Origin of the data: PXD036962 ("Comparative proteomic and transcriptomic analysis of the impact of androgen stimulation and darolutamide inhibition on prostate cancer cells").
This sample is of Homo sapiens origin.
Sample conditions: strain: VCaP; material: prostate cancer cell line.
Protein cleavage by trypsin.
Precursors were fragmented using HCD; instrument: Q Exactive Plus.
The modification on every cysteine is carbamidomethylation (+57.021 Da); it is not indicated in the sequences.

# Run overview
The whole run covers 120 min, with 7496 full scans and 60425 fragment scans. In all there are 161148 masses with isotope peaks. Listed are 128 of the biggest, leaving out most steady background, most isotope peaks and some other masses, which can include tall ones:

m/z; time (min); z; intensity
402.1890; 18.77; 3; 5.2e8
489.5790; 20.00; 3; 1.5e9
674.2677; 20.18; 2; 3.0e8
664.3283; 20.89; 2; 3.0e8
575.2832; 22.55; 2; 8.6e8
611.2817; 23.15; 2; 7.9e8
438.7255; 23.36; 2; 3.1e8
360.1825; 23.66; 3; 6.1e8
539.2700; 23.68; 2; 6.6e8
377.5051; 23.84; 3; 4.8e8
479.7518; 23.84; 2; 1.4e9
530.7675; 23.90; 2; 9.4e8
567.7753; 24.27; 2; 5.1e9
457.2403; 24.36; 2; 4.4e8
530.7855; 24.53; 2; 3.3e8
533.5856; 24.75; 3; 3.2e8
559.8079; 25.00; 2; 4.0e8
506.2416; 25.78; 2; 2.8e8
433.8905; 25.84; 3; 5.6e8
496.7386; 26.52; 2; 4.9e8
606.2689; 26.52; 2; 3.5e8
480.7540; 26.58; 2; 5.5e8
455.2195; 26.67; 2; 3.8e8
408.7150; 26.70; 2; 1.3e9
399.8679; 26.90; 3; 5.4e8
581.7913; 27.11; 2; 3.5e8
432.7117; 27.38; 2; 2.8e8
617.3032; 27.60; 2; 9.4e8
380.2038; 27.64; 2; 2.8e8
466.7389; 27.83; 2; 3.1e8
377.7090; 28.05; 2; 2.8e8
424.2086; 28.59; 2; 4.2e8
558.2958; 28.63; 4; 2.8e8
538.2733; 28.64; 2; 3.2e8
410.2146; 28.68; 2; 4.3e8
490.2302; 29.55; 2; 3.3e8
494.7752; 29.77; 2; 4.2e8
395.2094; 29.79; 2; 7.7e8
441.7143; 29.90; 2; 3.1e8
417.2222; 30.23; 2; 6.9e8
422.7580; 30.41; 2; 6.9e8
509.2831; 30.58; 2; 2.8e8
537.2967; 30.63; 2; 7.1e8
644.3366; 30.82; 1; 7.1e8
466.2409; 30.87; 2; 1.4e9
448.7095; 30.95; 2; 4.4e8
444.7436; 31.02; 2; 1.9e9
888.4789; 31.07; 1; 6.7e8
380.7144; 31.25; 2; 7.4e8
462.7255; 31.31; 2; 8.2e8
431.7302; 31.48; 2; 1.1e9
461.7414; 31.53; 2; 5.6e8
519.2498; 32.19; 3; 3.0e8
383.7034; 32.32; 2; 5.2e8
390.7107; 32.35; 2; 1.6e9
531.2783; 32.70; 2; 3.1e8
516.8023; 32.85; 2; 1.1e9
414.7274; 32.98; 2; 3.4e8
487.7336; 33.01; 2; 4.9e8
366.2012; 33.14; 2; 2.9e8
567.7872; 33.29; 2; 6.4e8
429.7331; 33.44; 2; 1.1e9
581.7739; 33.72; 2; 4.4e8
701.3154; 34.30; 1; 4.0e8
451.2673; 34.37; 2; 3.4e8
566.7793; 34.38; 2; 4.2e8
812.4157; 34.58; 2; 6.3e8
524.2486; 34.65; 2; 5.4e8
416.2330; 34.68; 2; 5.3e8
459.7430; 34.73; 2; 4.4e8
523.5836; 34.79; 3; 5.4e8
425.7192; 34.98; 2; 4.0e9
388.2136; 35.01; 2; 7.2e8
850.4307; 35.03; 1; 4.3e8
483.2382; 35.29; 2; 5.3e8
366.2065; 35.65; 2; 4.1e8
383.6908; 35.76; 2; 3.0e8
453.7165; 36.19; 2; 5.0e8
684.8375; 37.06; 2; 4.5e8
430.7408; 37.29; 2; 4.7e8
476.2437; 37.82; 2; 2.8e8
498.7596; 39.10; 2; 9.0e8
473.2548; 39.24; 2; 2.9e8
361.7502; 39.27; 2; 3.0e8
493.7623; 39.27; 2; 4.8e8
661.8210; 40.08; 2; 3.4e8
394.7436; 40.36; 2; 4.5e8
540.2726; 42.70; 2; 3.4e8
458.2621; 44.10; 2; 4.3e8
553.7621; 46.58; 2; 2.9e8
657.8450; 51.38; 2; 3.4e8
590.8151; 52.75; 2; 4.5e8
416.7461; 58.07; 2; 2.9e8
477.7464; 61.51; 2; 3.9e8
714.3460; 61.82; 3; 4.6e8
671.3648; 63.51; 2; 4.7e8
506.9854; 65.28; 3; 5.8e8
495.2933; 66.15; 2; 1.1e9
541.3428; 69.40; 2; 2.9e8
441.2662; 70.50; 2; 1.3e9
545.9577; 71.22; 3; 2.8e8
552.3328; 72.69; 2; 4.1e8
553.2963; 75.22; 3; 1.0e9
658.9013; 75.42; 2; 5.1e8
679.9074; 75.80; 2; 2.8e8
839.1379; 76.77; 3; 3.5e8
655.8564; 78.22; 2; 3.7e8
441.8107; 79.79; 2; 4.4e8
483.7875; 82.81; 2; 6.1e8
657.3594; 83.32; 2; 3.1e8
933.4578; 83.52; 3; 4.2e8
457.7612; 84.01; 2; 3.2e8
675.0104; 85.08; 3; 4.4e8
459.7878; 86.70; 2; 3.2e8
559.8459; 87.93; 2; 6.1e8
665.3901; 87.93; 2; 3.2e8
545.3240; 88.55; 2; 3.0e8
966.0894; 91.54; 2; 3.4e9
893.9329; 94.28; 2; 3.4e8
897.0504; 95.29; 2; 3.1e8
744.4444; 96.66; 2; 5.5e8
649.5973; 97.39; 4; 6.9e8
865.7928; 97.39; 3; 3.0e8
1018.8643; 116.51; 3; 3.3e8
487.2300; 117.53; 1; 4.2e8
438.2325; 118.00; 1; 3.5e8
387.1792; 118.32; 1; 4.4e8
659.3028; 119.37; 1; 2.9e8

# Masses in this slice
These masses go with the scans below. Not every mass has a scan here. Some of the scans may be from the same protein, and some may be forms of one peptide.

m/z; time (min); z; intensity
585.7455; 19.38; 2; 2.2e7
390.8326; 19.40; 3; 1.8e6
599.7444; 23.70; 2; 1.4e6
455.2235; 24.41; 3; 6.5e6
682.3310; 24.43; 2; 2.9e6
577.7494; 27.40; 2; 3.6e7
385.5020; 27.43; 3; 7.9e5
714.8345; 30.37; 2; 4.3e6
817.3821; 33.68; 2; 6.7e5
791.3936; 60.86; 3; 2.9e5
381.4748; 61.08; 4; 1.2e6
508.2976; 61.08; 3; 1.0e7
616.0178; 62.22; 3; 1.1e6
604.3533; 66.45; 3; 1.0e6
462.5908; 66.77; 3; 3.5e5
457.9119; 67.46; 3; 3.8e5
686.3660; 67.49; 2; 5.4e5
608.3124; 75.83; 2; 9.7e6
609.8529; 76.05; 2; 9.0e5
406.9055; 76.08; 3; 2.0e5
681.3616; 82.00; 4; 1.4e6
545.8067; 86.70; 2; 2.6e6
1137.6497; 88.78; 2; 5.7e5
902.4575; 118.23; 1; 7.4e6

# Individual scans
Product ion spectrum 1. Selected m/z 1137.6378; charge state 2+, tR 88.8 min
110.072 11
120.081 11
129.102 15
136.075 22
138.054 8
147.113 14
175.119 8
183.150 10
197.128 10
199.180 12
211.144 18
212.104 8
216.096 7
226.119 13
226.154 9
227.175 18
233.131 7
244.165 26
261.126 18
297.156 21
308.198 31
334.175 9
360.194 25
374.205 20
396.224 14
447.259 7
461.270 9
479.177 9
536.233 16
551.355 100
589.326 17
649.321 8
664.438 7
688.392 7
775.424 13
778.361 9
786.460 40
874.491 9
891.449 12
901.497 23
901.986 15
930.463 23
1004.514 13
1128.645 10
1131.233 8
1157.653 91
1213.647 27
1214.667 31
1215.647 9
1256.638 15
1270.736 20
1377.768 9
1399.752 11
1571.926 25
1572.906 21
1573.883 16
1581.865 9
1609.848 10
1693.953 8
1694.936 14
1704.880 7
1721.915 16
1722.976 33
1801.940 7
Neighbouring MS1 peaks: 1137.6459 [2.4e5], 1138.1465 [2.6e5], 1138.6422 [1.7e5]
Best hit: LLLGYSDIEIPSVVSVQSVQK (secure)
Peaks accounted for: {"129.10": "y1-H2O", "136.08": "Y immonium", "147.11": "y1", "199.18": "a2", "227.18": "b2", "334.18": "internal LGY", "447.26": "internal LLGY", "461.27": "y4", "589.33": "y5", "688.39": "y6", "775.42": "y7", "874.49": "y8", "1004.51": "b9", "1128.65": "parent-H2O²⁺", "1157.65": "y11", "1214.67": "b11", "1270.74": "y12", "1399.75": "y13", "1609.85": "y15-H2O"}

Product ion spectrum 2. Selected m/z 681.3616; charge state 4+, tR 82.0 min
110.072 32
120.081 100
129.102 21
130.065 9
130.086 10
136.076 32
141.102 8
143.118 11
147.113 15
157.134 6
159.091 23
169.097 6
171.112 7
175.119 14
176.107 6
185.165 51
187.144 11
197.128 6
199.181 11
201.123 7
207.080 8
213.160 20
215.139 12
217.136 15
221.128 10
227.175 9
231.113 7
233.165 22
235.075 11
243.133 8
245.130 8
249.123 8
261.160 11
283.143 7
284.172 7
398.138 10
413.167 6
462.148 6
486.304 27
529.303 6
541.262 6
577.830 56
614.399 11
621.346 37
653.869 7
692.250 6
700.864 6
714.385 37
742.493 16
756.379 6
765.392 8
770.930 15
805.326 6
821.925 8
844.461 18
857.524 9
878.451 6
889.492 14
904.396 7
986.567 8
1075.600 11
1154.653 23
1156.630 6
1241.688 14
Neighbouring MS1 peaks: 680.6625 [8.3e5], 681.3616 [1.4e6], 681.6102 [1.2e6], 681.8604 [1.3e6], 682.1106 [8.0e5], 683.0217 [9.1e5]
Best hit: LVSGSDDFTLFLWSPAEDKKPLTR (secure)
Peaks accounted for: {"120.08": "F immonium", "141.10": "internal PA-CO", "159.09": "W immonium", "169.10": "internal PA", "175.12": "y1", "185.17": "a2", "187.14": "internal TL-CO", "197.13": "internal TL-H2O", "213.16": "b2", "215.14": "internal TL", "221.13": "internal FT-CO", "231.11": "internal FT-H2O", "233.17": "internal LF-CO", "249.12": "internal FT", "261.16": "internal LF", "413.17": "internal PAED", "486.30": "y4", "529.30": "y9²⁺", "541.26": "b6-H2O", "577.83": "y10²⁺", "614.40": "y5", "621.35": "y11²⁺", "714.39": "y12²⁺", "742.49": "y6", "770.93": "y13²⁺", "844.46": "y14²⁺", "857.52": "y7", "904.40": "b9-H2O", "986.57": "y8", "1154.65": "y10", "1241.69": "y11"}

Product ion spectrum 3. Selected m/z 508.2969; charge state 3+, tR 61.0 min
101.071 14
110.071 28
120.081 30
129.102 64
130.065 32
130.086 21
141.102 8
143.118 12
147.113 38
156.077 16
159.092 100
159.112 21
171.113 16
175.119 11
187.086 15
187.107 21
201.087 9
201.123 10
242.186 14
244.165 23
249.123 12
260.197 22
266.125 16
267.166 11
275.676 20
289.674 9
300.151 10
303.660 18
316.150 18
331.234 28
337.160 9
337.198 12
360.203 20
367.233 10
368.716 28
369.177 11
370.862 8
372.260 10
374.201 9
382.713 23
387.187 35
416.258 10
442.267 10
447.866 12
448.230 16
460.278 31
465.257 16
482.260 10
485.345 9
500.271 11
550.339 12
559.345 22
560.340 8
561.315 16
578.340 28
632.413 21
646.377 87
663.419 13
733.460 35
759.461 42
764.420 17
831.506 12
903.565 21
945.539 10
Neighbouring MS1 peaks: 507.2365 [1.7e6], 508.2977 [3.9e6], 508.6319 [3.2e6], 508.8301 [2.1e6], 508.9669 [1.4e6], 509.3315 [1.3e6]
Best hit: KAHQLWLSVEALK (secure)
Peaks accounted for: {"101.07": "Q immonium", "110.07": "H immonium", "129.10": "y1-H2O", "130.09": "y1-NH3", "147.11": "y1", "159.09": "W immonium", "159.11": "internal SV-CO", "187.11": "internal SV", "201.09": "internal EA", "201.12": "internal LS", "242.19": "y2-H2O", "260.20": "y2", "266.13": "internal HQ", "289.67": "b5²⁺", "316.15": "internal SVE", "331.23": "y3", "337.16": "internal AHQ", "337.20": "b3", "374.20": "b6-NH3²⁺", "382.71": "b6²⁺", "387.19": "internal SVEA", "442.27": "y4-H2O", "448.23": "b4-NH3", "460.28": "y4", "465.26": "b4", "559.35": "y5", "561.32": "b5-NH3", "578.34": "b5", "646.38": "y6", "759.46": "y7", "764.42": "b6", "945.54": "y8"}

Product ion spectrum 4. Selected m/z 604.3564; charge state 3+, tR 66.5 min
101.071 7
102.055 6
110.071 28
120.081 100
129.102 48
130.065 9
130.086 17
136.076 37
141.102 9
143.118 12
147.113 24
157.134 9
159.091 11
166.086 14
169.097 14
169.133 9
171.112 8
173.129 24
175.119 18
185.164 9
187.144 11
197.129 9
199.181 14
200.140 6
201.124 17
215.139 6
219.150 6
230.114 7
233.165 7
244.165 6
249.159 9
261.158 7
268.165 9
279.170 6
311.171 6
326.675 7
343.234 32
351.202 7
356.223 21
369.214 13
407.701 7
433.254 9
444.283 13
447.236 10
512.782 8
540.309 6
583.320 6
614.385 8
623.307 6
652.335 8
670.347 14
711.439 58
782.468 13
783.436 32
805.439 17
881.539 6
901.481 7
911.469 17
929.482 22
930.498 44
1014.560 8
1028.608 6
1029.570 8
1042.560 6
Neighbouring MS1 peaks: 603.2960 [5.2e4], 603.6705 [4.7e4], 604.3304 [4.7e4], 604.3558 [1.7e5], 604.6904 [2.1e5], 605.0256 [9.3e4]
Best hit: KGSPVNSLFVAPAVTPVK (secure)
Peaks accounted for: {"120.08": "F immonium", "129.10": "y1-H2O", "130.09": "y1-NH3", "143.12": "internal VA-CO", "147.11": "y1", "169.10": "b2-NH3", "169.13": "internal PV-CO", "171.11": "internal VA", "173.13": "internal SL-CO", "197.13": "internal PV", "201.12": "internal SL", "233.17": "internal LF-CO", "261.16": "internal LF", "268.17": "internal VAP", "311.17": "internal PVN", "326.68": "b7-H2O²⁺", "343.23": "y3", "356.22": "y7²⁺", "369.21": "internal PAVT", "444.28": "y4", "583.32": "b6", "614.39": "y6", "652.34": "b7-H2O", "670.35": "b7", "711.44": "y7", "782.47": "y8", "783.44": "b8", "881.54": "y9", "930.50": "b9", "1028.61": "y10", "1029.57": "b10"}

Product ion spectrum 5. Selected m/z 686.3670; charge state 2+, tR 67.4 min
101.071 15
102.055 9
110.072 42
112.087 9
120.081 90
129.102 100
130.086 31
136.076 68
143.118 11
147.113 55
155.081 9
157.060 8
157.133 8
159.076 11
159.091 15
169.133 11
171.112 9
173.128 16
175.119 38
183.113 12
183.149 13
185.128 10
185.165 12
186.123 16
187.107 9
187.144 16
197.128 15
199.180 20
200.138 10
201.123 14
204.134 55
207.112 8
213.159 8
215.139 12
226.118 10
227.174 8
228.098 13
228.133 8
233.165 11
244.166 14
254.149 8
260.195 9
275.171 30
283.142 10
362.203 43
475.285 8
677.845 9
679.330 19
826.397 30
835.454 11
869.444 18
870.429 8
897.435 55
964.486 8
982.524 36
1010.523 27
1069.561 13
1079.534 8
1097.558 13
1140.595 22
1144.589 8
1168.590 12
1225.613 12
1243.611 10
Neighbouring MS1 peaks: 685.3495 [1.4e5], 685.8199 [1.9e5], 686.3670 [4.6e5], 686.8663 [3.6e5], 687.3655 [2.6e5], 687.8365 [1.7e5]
Best hit: RGFGFGGFAISAGK (secure)
Peaks accounted for: {"112.09": "R-NH3 immonium", "120.08": "F immonium", "129.10": "y1-H2O", "130.09": "y1-NH3", "147.11": "y1", "157.13": "internal AI-CO", "159.08": "internal SA", "173.13": "internal IS-CO", "183.11": "internal IS-H2O", "185.13": "internal AI", "186.12": "y2-H2O", "187.11": "y2-NH3", "201.12": "internal IS", "204.13": "y2", "275.17": "y3", "362.20": "y4", "475.29": "y5", "677.85": "parent-NH3²⁺", "679.33": "b7", "826.40": "b8", "869.44": "a9", "897.44": "b9", "982.52": "a10", "1010.52": "b10", "1069.56": "a11", "1079.53": "b11-H2O", "1097.56": "b11", "1140.60": "a12", "1168.59": "b12", "1225.61": "b13"}

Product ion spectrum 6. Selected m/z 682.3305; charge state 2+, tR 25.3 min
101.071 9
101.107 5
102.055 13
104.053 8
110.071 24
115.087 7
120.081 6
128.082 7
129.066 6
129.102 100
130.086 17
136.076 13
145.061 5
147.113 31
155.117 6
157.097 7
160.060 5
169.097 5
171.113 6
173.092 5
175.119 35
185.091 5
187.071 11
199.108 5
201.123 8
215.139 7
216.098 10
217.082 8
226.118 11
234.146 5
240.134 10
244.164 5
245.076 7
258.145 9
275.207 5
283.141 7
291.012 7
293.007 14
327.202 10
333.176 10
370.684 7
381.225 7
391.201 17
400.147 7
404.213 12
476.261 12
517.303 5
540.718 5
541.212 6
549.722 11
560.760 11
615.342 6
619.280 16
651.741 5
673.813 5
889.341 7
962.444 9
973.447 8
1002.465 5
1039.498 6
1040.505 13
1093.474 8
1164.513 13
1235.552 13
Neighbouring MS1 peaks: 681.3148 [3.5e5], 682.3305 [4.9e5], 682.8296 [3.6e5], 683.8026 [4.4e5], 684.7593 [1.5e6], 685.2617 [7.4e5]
Best hit: KAAMDNSEIAGEK (secure)
Peaks accounted for: {"101.11": "a1", "102.06": "E immonium", "104.05": "M immonium", "129.10": "y1-H2O", "130.09": "y1-NH3", "147.11": "y1", "258.15": "y2-H2O", "333.18": "y3", "404.21": "y4", "517.30": "y5", "673.81": "parent-NH3²⁺", "962.44": "y9", "1093.47": "y10", "1164.51": "y11", "1235.55": "y12"}

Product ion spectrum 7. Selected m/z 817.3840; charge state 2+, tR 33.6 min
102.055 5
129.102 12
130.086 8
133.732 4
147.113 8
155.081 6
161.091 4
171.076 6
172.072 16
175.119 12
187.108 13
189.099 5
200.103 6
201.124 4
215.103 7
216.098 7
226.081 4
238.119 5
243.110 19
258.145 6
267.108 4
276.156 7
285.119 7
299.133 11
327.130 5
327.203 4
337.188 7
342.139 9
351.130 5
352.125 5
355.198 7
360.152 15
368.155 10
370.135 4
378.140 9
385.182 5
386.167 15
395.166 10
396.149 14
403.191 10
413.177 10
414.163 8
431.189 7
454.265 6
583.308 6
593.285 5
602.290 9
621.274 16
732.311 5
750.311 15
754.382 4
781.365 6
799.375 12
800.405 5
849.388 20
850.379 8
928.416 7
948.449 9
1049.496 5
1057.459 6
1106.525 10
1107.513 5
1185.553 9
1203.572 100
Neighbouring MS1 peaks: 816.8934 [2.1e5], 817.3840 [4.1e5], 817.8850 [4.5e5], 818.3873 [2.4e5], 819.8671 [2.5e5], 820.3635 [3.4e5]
Best hit: STNGAPGTVVESEEEK (secure)
Peaks accounted for: {"102.06": "E immonium", "129.10": "y1-H2O", "130.09": "y1-NH3", "147.11": "y1", "155.08": "internal PG", "161.09": "a2", "171.08": "b2-H2O", "172.07": "internal NG", "201.12": "internal TV", "216.10": "internal TN", "243.11": "internal NGA", "258.15": "y2-H2O", "276.16": "y2", "285.12": "b3-H2O", "342.14": "b4-H2O", "355.20": "internal PGTV", "360.15": "b4", "403.19": "a5", "413.18": "b5-H2O", "414.16": "b5-NH3", "431.19": "b5", "454.27": "internal PGTVV", "583.31": "internal PGTVVE", "593.29": "y11-H2O²⁺", "602.29": "y11²⁺", "621.27": "y5", "732.31": "y6-H2O", "750.31": "y6", "849.39": "y7", "948.45": "y8", "1049.50": "y9", "1106.53": "y10", "1185.55": "y11-H2O", "1203.57": "y11"}

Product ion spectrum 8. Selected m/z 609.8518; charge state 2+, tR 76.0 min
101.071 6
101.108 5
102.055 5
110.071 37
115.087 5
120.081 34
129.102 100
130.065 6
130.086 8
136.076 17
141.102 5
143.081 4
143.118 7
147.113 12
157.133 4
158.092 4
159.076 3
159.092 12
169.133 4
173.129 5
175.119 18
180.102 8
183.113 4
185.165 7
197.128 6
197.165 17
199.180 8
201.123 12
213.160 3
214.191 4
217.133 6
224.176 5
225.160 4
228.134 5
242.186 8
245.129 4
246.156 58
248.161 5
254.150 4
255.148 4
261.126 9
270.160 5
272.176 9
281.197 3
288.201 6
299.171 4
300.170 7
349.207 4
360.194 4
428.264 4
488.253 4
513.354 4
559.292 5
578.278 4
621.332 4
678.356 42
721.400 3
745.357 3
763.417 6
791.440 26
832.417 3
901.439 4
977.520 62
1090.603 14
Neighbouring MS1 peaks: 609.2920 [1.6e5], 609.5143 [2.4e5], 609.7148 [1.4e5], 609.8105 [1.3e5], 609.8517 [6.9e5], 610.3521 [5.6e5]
Best hit: KIWLGLFDAR (secure)
Peaks accounted for: {"101.11": "a1", "120.08": "F immonium", "158.09": "y1-NH3", "159.09": "W immonium", "175.12": "y1", "214.19": "a2", "224.18": "b2-H2O", "225.16": "b2-NH3", "242.19": "b2", "246.16": "y2", "272.18": "internal IW-CO", "300.17": "internal IW", "428.26": "b3", "621.33": "y5", "678.36": "y6", "791.44": "y7", "977.52": "y8", "1090.60": "y9"}
Looks chimeric with: LM[Oxidation]VQAADLLSAIHNSLHHGIQAQNDTTK (5+), giving y1 147.11, y2 248.16, b2 261.13, y3 349.21, b3 360.19, b4 488.25, b5 559.29, y5 578.28, b7 745.36

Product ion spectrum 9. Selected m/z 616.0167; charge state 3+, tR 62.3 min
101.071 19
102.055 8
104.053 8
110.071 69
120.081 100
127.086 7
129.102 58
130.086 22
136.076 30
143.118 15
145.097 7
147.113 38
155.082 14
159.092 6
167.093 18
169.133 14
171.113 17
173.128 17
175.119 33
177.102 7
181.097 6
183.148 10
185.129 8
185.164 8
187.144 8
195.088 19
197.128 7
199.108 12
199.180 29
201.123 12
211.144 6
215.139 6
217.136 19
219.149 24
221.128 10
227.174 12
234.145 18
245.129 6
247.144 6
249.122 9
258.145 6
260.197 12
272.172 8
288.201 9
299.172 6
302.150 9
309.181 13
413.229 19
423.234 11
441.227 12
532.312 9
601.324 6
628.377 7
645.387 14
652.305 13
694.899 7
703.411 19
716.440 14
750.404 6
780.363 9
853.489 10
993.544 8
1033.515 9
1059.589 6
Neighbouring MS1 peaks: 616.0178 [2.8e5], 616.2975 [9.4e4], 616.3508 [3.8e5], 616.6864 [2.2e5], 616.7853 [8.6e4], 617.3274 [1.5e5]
Best hit: FVGHPTLLQHALGQISK (secure)
Peaks accounted for: {"101.07": "Q immonium", "110.07": "H immonium", "120.08": "F immonium", "129.10": "y1-H2O", "130.09": "y1-NH3", "143.12": "internal LG-CO", "147.11": "y1", "167.09": "internal GH-CO", "171.11": "internal LG", "173.13": "internal IS-CO", "181.10": "internal PT-H2O", "185.13": "internal AL", "187.14": "internal TL-CO", "195.09": "internal GH", "197.13": "internal TL-H2O", "199.11": "internal PT", "199.18": "internal LL-CO", "201.12": "internal IS", "215.14": "internal TL", "219.15": "a2", "227.17": "internal LL", "234.15": "y2", "247.14": "b2", "258.15": "y5-NH3²⁺", "299.17": "internal LGQ", "413.23": "a4", "441.23": "b4", "532.31": "y5", "601.32": "b11²⁺", "628.38": "y6-NH3", "645.39": "y6", "694.90": "y13-NH3²⁺", "703.41": "y13²⁺", "716.44": "y7", "750.40": "b14²⁺", "853.49": "y8", "993.54": "b9"}

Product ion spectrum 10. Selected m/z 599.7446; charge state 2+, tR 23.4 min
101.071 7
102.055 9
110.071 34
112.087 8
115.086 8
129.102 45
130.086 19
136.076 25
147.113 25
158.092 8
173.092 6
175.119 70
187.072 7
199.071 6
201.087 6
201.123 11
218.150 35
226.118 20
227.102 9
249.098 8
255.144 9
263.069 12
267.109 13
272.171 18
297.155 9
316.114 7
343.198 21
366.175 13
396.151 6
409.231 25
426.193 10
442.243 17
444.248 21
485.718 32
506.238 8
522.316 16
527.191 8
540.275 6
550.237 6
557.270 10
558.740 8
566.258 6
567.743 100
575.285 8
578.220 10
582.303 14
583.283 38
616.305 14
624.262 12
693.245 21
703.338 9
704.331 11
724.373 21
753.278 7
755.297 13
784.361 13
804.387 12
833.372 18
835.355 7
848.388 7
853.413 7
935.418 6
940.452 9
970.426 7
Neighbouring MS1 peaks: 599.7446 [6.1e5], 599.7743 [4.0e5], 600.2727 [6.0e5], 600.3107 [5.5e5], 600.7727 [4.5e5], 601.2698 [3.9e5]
Best hit: [Formyl]-RDYDDM[Oxidation]SPR (uncertain)
Peaks accounted for: {"112.09": "R-NH3 immonium", "136.08": "Y immonium", "158.09": "y1-NH3", "175.12": "y1", "255.14": "y2-NH3", "272.17": "y2", "442.24": "y4-CH4SO", "506.24": "y4", "557.27": "y5-CH4SO", "567.74": "parent-CH4SO²⁺", "578.22": "b4", "693.25": "b5", "835.36": "y7-CH4SO"}

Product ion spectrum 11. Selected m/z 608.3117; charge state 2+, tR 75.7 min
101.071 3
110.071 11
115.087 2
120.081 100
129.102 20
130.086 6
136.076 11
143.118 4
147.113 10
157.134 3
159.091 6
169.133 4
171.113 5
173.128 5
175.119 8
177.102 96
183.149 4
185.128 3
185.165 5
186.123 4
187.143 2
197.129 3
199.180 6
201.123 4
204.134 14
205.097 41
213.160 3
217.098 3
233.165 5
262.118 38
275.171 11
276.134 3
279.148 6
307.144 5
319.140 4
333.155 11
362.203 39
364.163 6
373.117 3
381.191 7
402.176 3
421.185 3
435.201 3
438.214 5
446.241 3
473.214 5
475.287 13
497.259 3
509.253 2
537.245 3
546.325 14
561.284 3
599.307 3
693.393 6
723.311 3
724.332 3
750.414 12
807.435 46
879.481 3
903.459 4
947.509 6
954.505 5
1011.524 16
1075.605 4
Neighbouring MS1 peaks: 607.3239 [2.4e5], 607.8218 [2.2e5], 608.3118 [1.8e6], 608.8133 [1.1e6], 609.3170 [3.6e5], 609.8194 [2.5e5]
Compared with scan 5, this peptide measures about 156.11 Da lighter. The peaks in common include scan 5's y1, y2, y3, y4 and y5.
Best hit: GFGFGGFAISAGK (secure)
Peaks accounted for: {"120.08": "F immonium", "129.10": "y1-H2O", "130.09": "y1-NH3", "147.11": "y1", "157.13": "internal AI-CO", "173.13": "internal IS-CO", "177.10": "a2", "185.13": "internal AI", "186.12": "y2-H2O", "201.12": "internal IS", "204.13": "y2", "205.10": "b2", "262.12": "b3", "275.17": "y3", "276.13": "internal GFA", "319.14": "internal GFGG", "333.16": "internal GGFA", "362.20": "y4", "475.29": "y5", "497.26": "y11-H2O²⁺", "546.33": "y6", "599.31": "parent-H2O²⁺", "693.39": "y7", "750.41": "y8", "807.44": "y9", "954.51": "y10", "1011.52": "y11"}

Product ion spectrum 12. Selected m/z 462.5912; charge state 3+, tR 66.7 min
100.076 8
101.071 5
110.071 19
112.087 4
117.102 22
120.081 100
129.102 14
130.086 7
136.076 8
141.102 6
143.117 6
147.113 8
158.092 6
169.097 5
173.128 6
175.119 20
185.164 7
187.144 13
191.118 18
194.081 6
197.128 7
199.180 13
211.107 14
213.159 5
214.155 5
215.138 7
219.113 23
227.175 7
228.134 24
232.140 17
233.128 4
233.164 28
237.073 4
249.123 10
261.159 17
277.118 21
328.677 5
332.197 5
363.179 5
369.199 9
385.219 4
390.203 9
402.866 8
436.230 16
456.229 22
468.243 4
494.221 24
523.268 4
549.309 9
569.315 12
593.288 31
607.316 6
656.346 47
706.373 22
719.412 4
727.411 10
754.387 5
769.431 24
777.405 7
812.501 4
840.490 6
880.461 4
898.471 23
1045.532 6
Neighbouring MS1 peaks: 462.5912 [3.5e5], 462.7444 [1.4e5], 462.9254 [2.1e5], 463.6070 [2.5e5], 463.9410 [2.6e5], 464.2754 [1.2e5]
Best hit: VQLFEISLSHGR (secure)
Peaks accounted for: {"101.07": "Q immonium", "110.07": "H immonium", "112.09": "R-NH3 immonium", "120.08": "F immonium", "158.09": "y1-NH3", "175.12": "y1", "211.11": "b2-NH3", "228.13": "b2", "232.14": "y2", "233.16": "internal LF-CO", "249.12": "internal FE-CO", "261.16": "internal LF", "277.12": "internal FE", "328.68": "y6²⁺", "369.20": "y3", "385.22": "y7²⁺", "390.20": "internal LFE", "456.23": "y4", "523.27": "y9²⁺", "569.32": "y5", "656.35": "y6", "769.43": "y7", "880.46": "y8-H2O", "898.47": "y8", "1045.53": "y9"}

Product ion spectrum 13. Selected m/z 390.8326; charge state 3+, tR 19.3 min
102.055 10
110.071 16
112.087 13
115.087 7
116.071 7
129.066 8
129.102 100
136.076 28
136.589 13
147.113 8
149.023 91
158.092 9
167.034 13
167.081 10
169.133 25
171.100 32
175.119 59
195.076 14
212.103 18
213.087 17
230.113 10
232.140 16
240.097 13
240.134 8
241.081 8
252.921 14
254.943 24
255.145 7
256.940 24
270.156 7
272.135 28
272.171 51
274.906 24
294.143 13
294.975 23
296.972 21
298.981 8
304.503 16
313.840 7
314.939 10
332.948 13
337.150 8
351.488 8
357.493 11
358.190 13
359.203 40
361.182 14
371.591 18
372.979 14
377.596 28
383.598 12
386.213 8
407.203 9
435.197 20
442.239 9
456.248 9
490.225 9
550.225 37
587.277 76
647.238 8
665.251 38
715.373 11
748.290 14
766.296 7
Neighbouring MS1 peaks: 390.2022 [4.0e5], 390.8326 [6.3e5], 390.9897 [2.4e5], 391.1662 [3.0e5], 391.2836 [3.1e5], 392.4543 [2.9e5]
Best hit: RDYDDM[Oxidation]SPR (secure)
Peaks accounted for: {"112.09": "R-NH3 immonium", "136.08": "Y immonium", "136.59": "y2²⁺", "158.09": "y1-NH3", "171.10": "y3-H2O²⁺", "175.12": "y1", "255.15": "y2-NH3", "272.14": "b2", "272.17": "y2", "359.20": "y3", "407.20": "a3", "435.20": "b3", "442.24": "y4-CH4SO", "550.23": "b4", "647.24": "b5-H2O", "665.25": "b5", "748.29": "b6-CH4SO"}
Looks chimeric with: QEPVKPEEGR (3+), giving y2 232.14, y3 361.18, y4 490.23, y5 587.28, y6 715.37

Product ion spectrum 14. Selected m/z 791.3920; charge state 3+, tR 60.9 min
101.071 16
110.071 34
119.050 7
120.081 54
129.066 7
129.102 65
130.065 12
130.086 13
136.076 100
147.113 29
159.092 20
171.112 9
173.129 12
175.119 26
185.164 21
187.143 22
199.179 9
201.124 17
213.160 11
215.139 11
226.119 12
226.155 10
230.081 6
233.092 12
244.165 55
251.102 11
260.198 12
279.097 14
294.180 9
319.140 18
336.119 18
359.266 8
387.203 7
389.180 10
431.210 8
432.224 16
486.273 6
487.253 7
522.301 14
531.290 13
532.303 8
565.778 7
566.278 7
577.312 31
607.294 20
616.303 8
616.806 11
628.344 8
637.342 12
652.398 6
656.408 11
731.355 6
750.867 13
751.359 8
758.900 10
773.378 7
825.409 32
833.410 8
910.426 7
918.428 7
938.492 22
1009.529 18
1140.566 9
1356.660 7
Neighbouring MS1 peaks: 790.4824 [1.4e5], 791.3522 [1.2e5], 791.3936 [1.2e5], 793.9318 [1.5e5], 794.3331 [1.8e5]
Best hit: TLQGHGHWVNTMALSTDYALR picked at isotope +1 (probable)
Peaks accounted for: {"101.07": "Q immonium", "110.07": "H immonium", "136.08": "Y immonium", "159.09": "W immonium", "175.12": "y1", "187.14": "a2", "215.14": "b2", "522.30": "y4", "565.78": "b10²⁺", "566.28": "b10²⁺+i", "607.29": "b11-H2O²⁺", "616.30": "b11²⁺", "616.81": "b11²⁺+i", "731.36": "b7", "825.41": "y7", "938.49": "y8", "1009.53": "y9", "1140.57": "y10"}

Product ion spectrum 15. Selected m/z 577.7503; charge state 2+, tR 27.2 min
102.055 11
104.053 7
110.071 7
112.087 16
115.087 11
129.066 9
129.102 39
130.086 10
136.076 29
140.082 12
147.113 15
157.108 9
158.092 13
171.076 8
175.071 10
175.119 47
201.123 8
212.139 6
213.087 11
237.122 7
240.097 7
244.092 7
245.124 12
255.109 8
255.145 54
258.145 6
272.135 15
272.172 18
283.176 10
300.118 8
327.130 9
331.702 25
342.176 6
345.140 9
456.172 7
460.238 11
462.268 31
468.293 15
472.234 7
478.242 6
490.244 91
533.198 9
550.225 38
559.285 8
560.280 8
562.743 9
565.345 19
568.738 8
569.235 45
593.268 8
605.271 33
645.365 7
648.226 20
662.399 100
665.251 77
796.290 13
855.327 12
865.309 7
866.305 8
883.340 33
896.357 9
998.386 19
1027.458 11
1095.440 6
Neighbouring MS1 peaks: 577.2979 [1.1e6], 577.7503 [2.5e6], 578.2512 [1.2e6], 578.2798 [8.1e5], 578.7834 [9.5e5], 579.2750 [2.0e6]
Against scan 13, the neutral mass is about 15.99 Da lighter. Recurring here: scan 13's b2, b4, b5, y1 and y2.
Best hit: RDYDDMSPR (secure)
Peaks accounted for: {"104.05": "M immonium", "112.09": "R-NH3 immonium", "136.08": "Y immonium", "157.11": "y1-H2O", "158.09": "y1-NH3", "175.12": "y1", "255.11": "b2-NH3", "255.15": "y2-NH3", "272.14": "b2", "272.17": "y2", "342.18": "y3-NH3", "472.23": "y4-H2O", "490.24": "y4", "533.20": "b4-NH3", "550.23": "b4", "568.74": "parent-H2O²⁺", "569.24": "parent-NH3²⁺", "605.27": "y5", "648.23": "b5-NH3", "665.25": "b5", "796.29": "b6", "865.31": "b7-H2O", "866.31": "b7-NH3", "998.39": "y8"}

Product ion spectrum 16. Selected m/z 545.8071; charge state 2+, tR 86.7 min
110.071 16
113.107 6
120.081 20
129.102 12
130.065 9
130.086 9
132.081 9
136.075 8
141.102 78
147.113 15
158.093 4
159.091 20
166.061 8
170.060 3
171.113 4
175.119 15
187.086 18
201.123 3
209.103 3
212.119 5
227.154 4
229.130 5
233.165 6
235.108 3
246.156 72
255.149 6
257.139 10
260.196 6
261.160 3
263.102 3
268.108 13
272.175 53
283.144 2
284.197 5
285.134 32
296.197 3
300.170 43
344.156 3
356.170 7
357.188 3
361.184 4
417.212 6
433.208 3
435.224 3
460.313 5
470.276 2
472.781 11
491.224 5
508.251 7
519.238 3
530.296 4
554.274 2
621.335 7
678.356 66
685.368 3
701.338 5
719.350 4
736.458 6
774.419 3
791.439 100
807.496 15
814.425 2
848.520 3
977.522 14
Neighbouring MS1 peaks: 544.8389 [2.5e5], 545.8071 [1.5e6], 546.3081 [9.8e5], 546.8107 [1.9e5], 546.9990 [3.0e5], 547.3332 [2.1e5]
Against scan 8, the neutral mass is about 128.09 Da lighter. The peaks in common include scan 8's y1, y2, y5, y6, y7 and y8. Moved by the same mass: scan 8's b3 to 300.17 (b2 here).
Best hit: IWLGLFDAR (secure)
Peaks accounted for: {"120.08": "F immonium", "158.09": "y1-NH3", "159.09": "W immonium", "171.11": "internal LG", "175.12": "y1", "229.13": "y2-NH3", "233.17": "internal LF-CO", "235.11": "internal FD-CO", "246.16": "y2", "261.16": "internal LF", "263.10": "internal FD", "272.18": "a2", "284.20": "internal LGL", "300.17": "b2", "344.16": "y3-NH3", "361.18": "y3", "433.21": "internal GLFD", "470.28": "b4", "491.22": "y4-NH3", "508.25": "y4", "621.34": "y5", "678.36": "y6", "774.42": "y7-NH3", "791.44": "y7", "977.52": "y8"}

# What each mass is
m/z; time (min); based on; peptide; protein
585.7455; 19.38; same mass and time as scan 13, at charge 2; RDYDDM[Oxidation]SPR; HNRNPK
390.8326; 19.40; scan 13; RDYDDM[Oxidation]SPR; HNRNPK
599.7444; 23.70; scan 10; [Formyl]-RDYDDM[Oxidation]SPR (uncertain); HNRNPK, if the peptide is right
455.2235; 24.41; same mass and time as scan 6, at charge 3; KAAMDNSEIAGEK; IMMT
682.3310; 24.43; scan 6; KAAMDNSEIAGEK; IMMT
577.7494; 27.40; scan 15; RDYDDMSPR; HNRNPK
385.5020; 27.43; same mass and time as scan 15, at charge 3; RDYDDMSPR; HNRNPK
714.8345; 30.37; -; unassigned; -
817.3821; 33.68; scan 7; STNGAPGTVVESEEEK; ZNF385B
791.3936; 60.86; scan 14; TLQGHGHWVNTMALSTDYALR picked at isotope +1; NLE1
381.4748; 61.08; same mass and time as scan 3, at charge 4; KAHQLWLSVEALK; IMMT
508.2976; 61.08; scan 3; KAHQLWLSVEALK; IMMT
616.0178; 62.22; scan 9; FVGHPTLLQHALGQISK; NPRL3
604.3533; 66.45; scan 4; KGSPVNSLFVAPAVTPVK; SMPDL3A
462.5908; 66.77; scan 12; VQLFEISLSHGR; ARRDC1
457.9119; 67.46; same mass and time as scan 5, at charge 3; RGFGFGGFAISAGK; DDX42
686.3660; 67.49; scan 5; RGFGFGGFAISAGK; DDX42
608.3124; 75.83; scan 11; GFGFGGFAISAGK; DDX42
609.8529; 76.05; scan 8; KIWLGLFDAR; AGFG2
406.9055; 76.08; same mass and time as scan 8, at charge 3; KIWLGLFDAR; AGFG2
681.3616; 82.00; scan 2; LVSGSDDFTLFLWSPAEDKKPLTR; NLE1
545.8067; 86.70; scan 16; IWLGLFDAR; AGFG2
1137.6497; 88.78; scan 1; LLLGYSDIEIPSVVSVQSVQK; ZBTB20
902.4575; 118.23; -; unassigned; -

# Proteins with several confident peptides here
- Scans 2 and 14: 2 peptides of Notchless protein homolog 1 (NLE1, Q9NVX2). These scans cover residues 282-302 and 344-367 of its 485 residues.
- Scans 3 and 6: 2 peptides of MICOS complex subunit MIC60 (IMMT, Q16891). These scans cover residues 257-269 and 565-577 of its 758 residues.
- Scans 5 and 11: 2 peptides of ATP-dependent RNA helicase DDX42 (DDX42, Q86XP3). These scans cover residues 12-25 of its 938 residues.
- Scans 8 and 16: 2 peptides of Arf-GAP domain and FG repeat-containing protein 2 (AGFG2, O95081). These scans cover residues 109-118 of its 481 residues.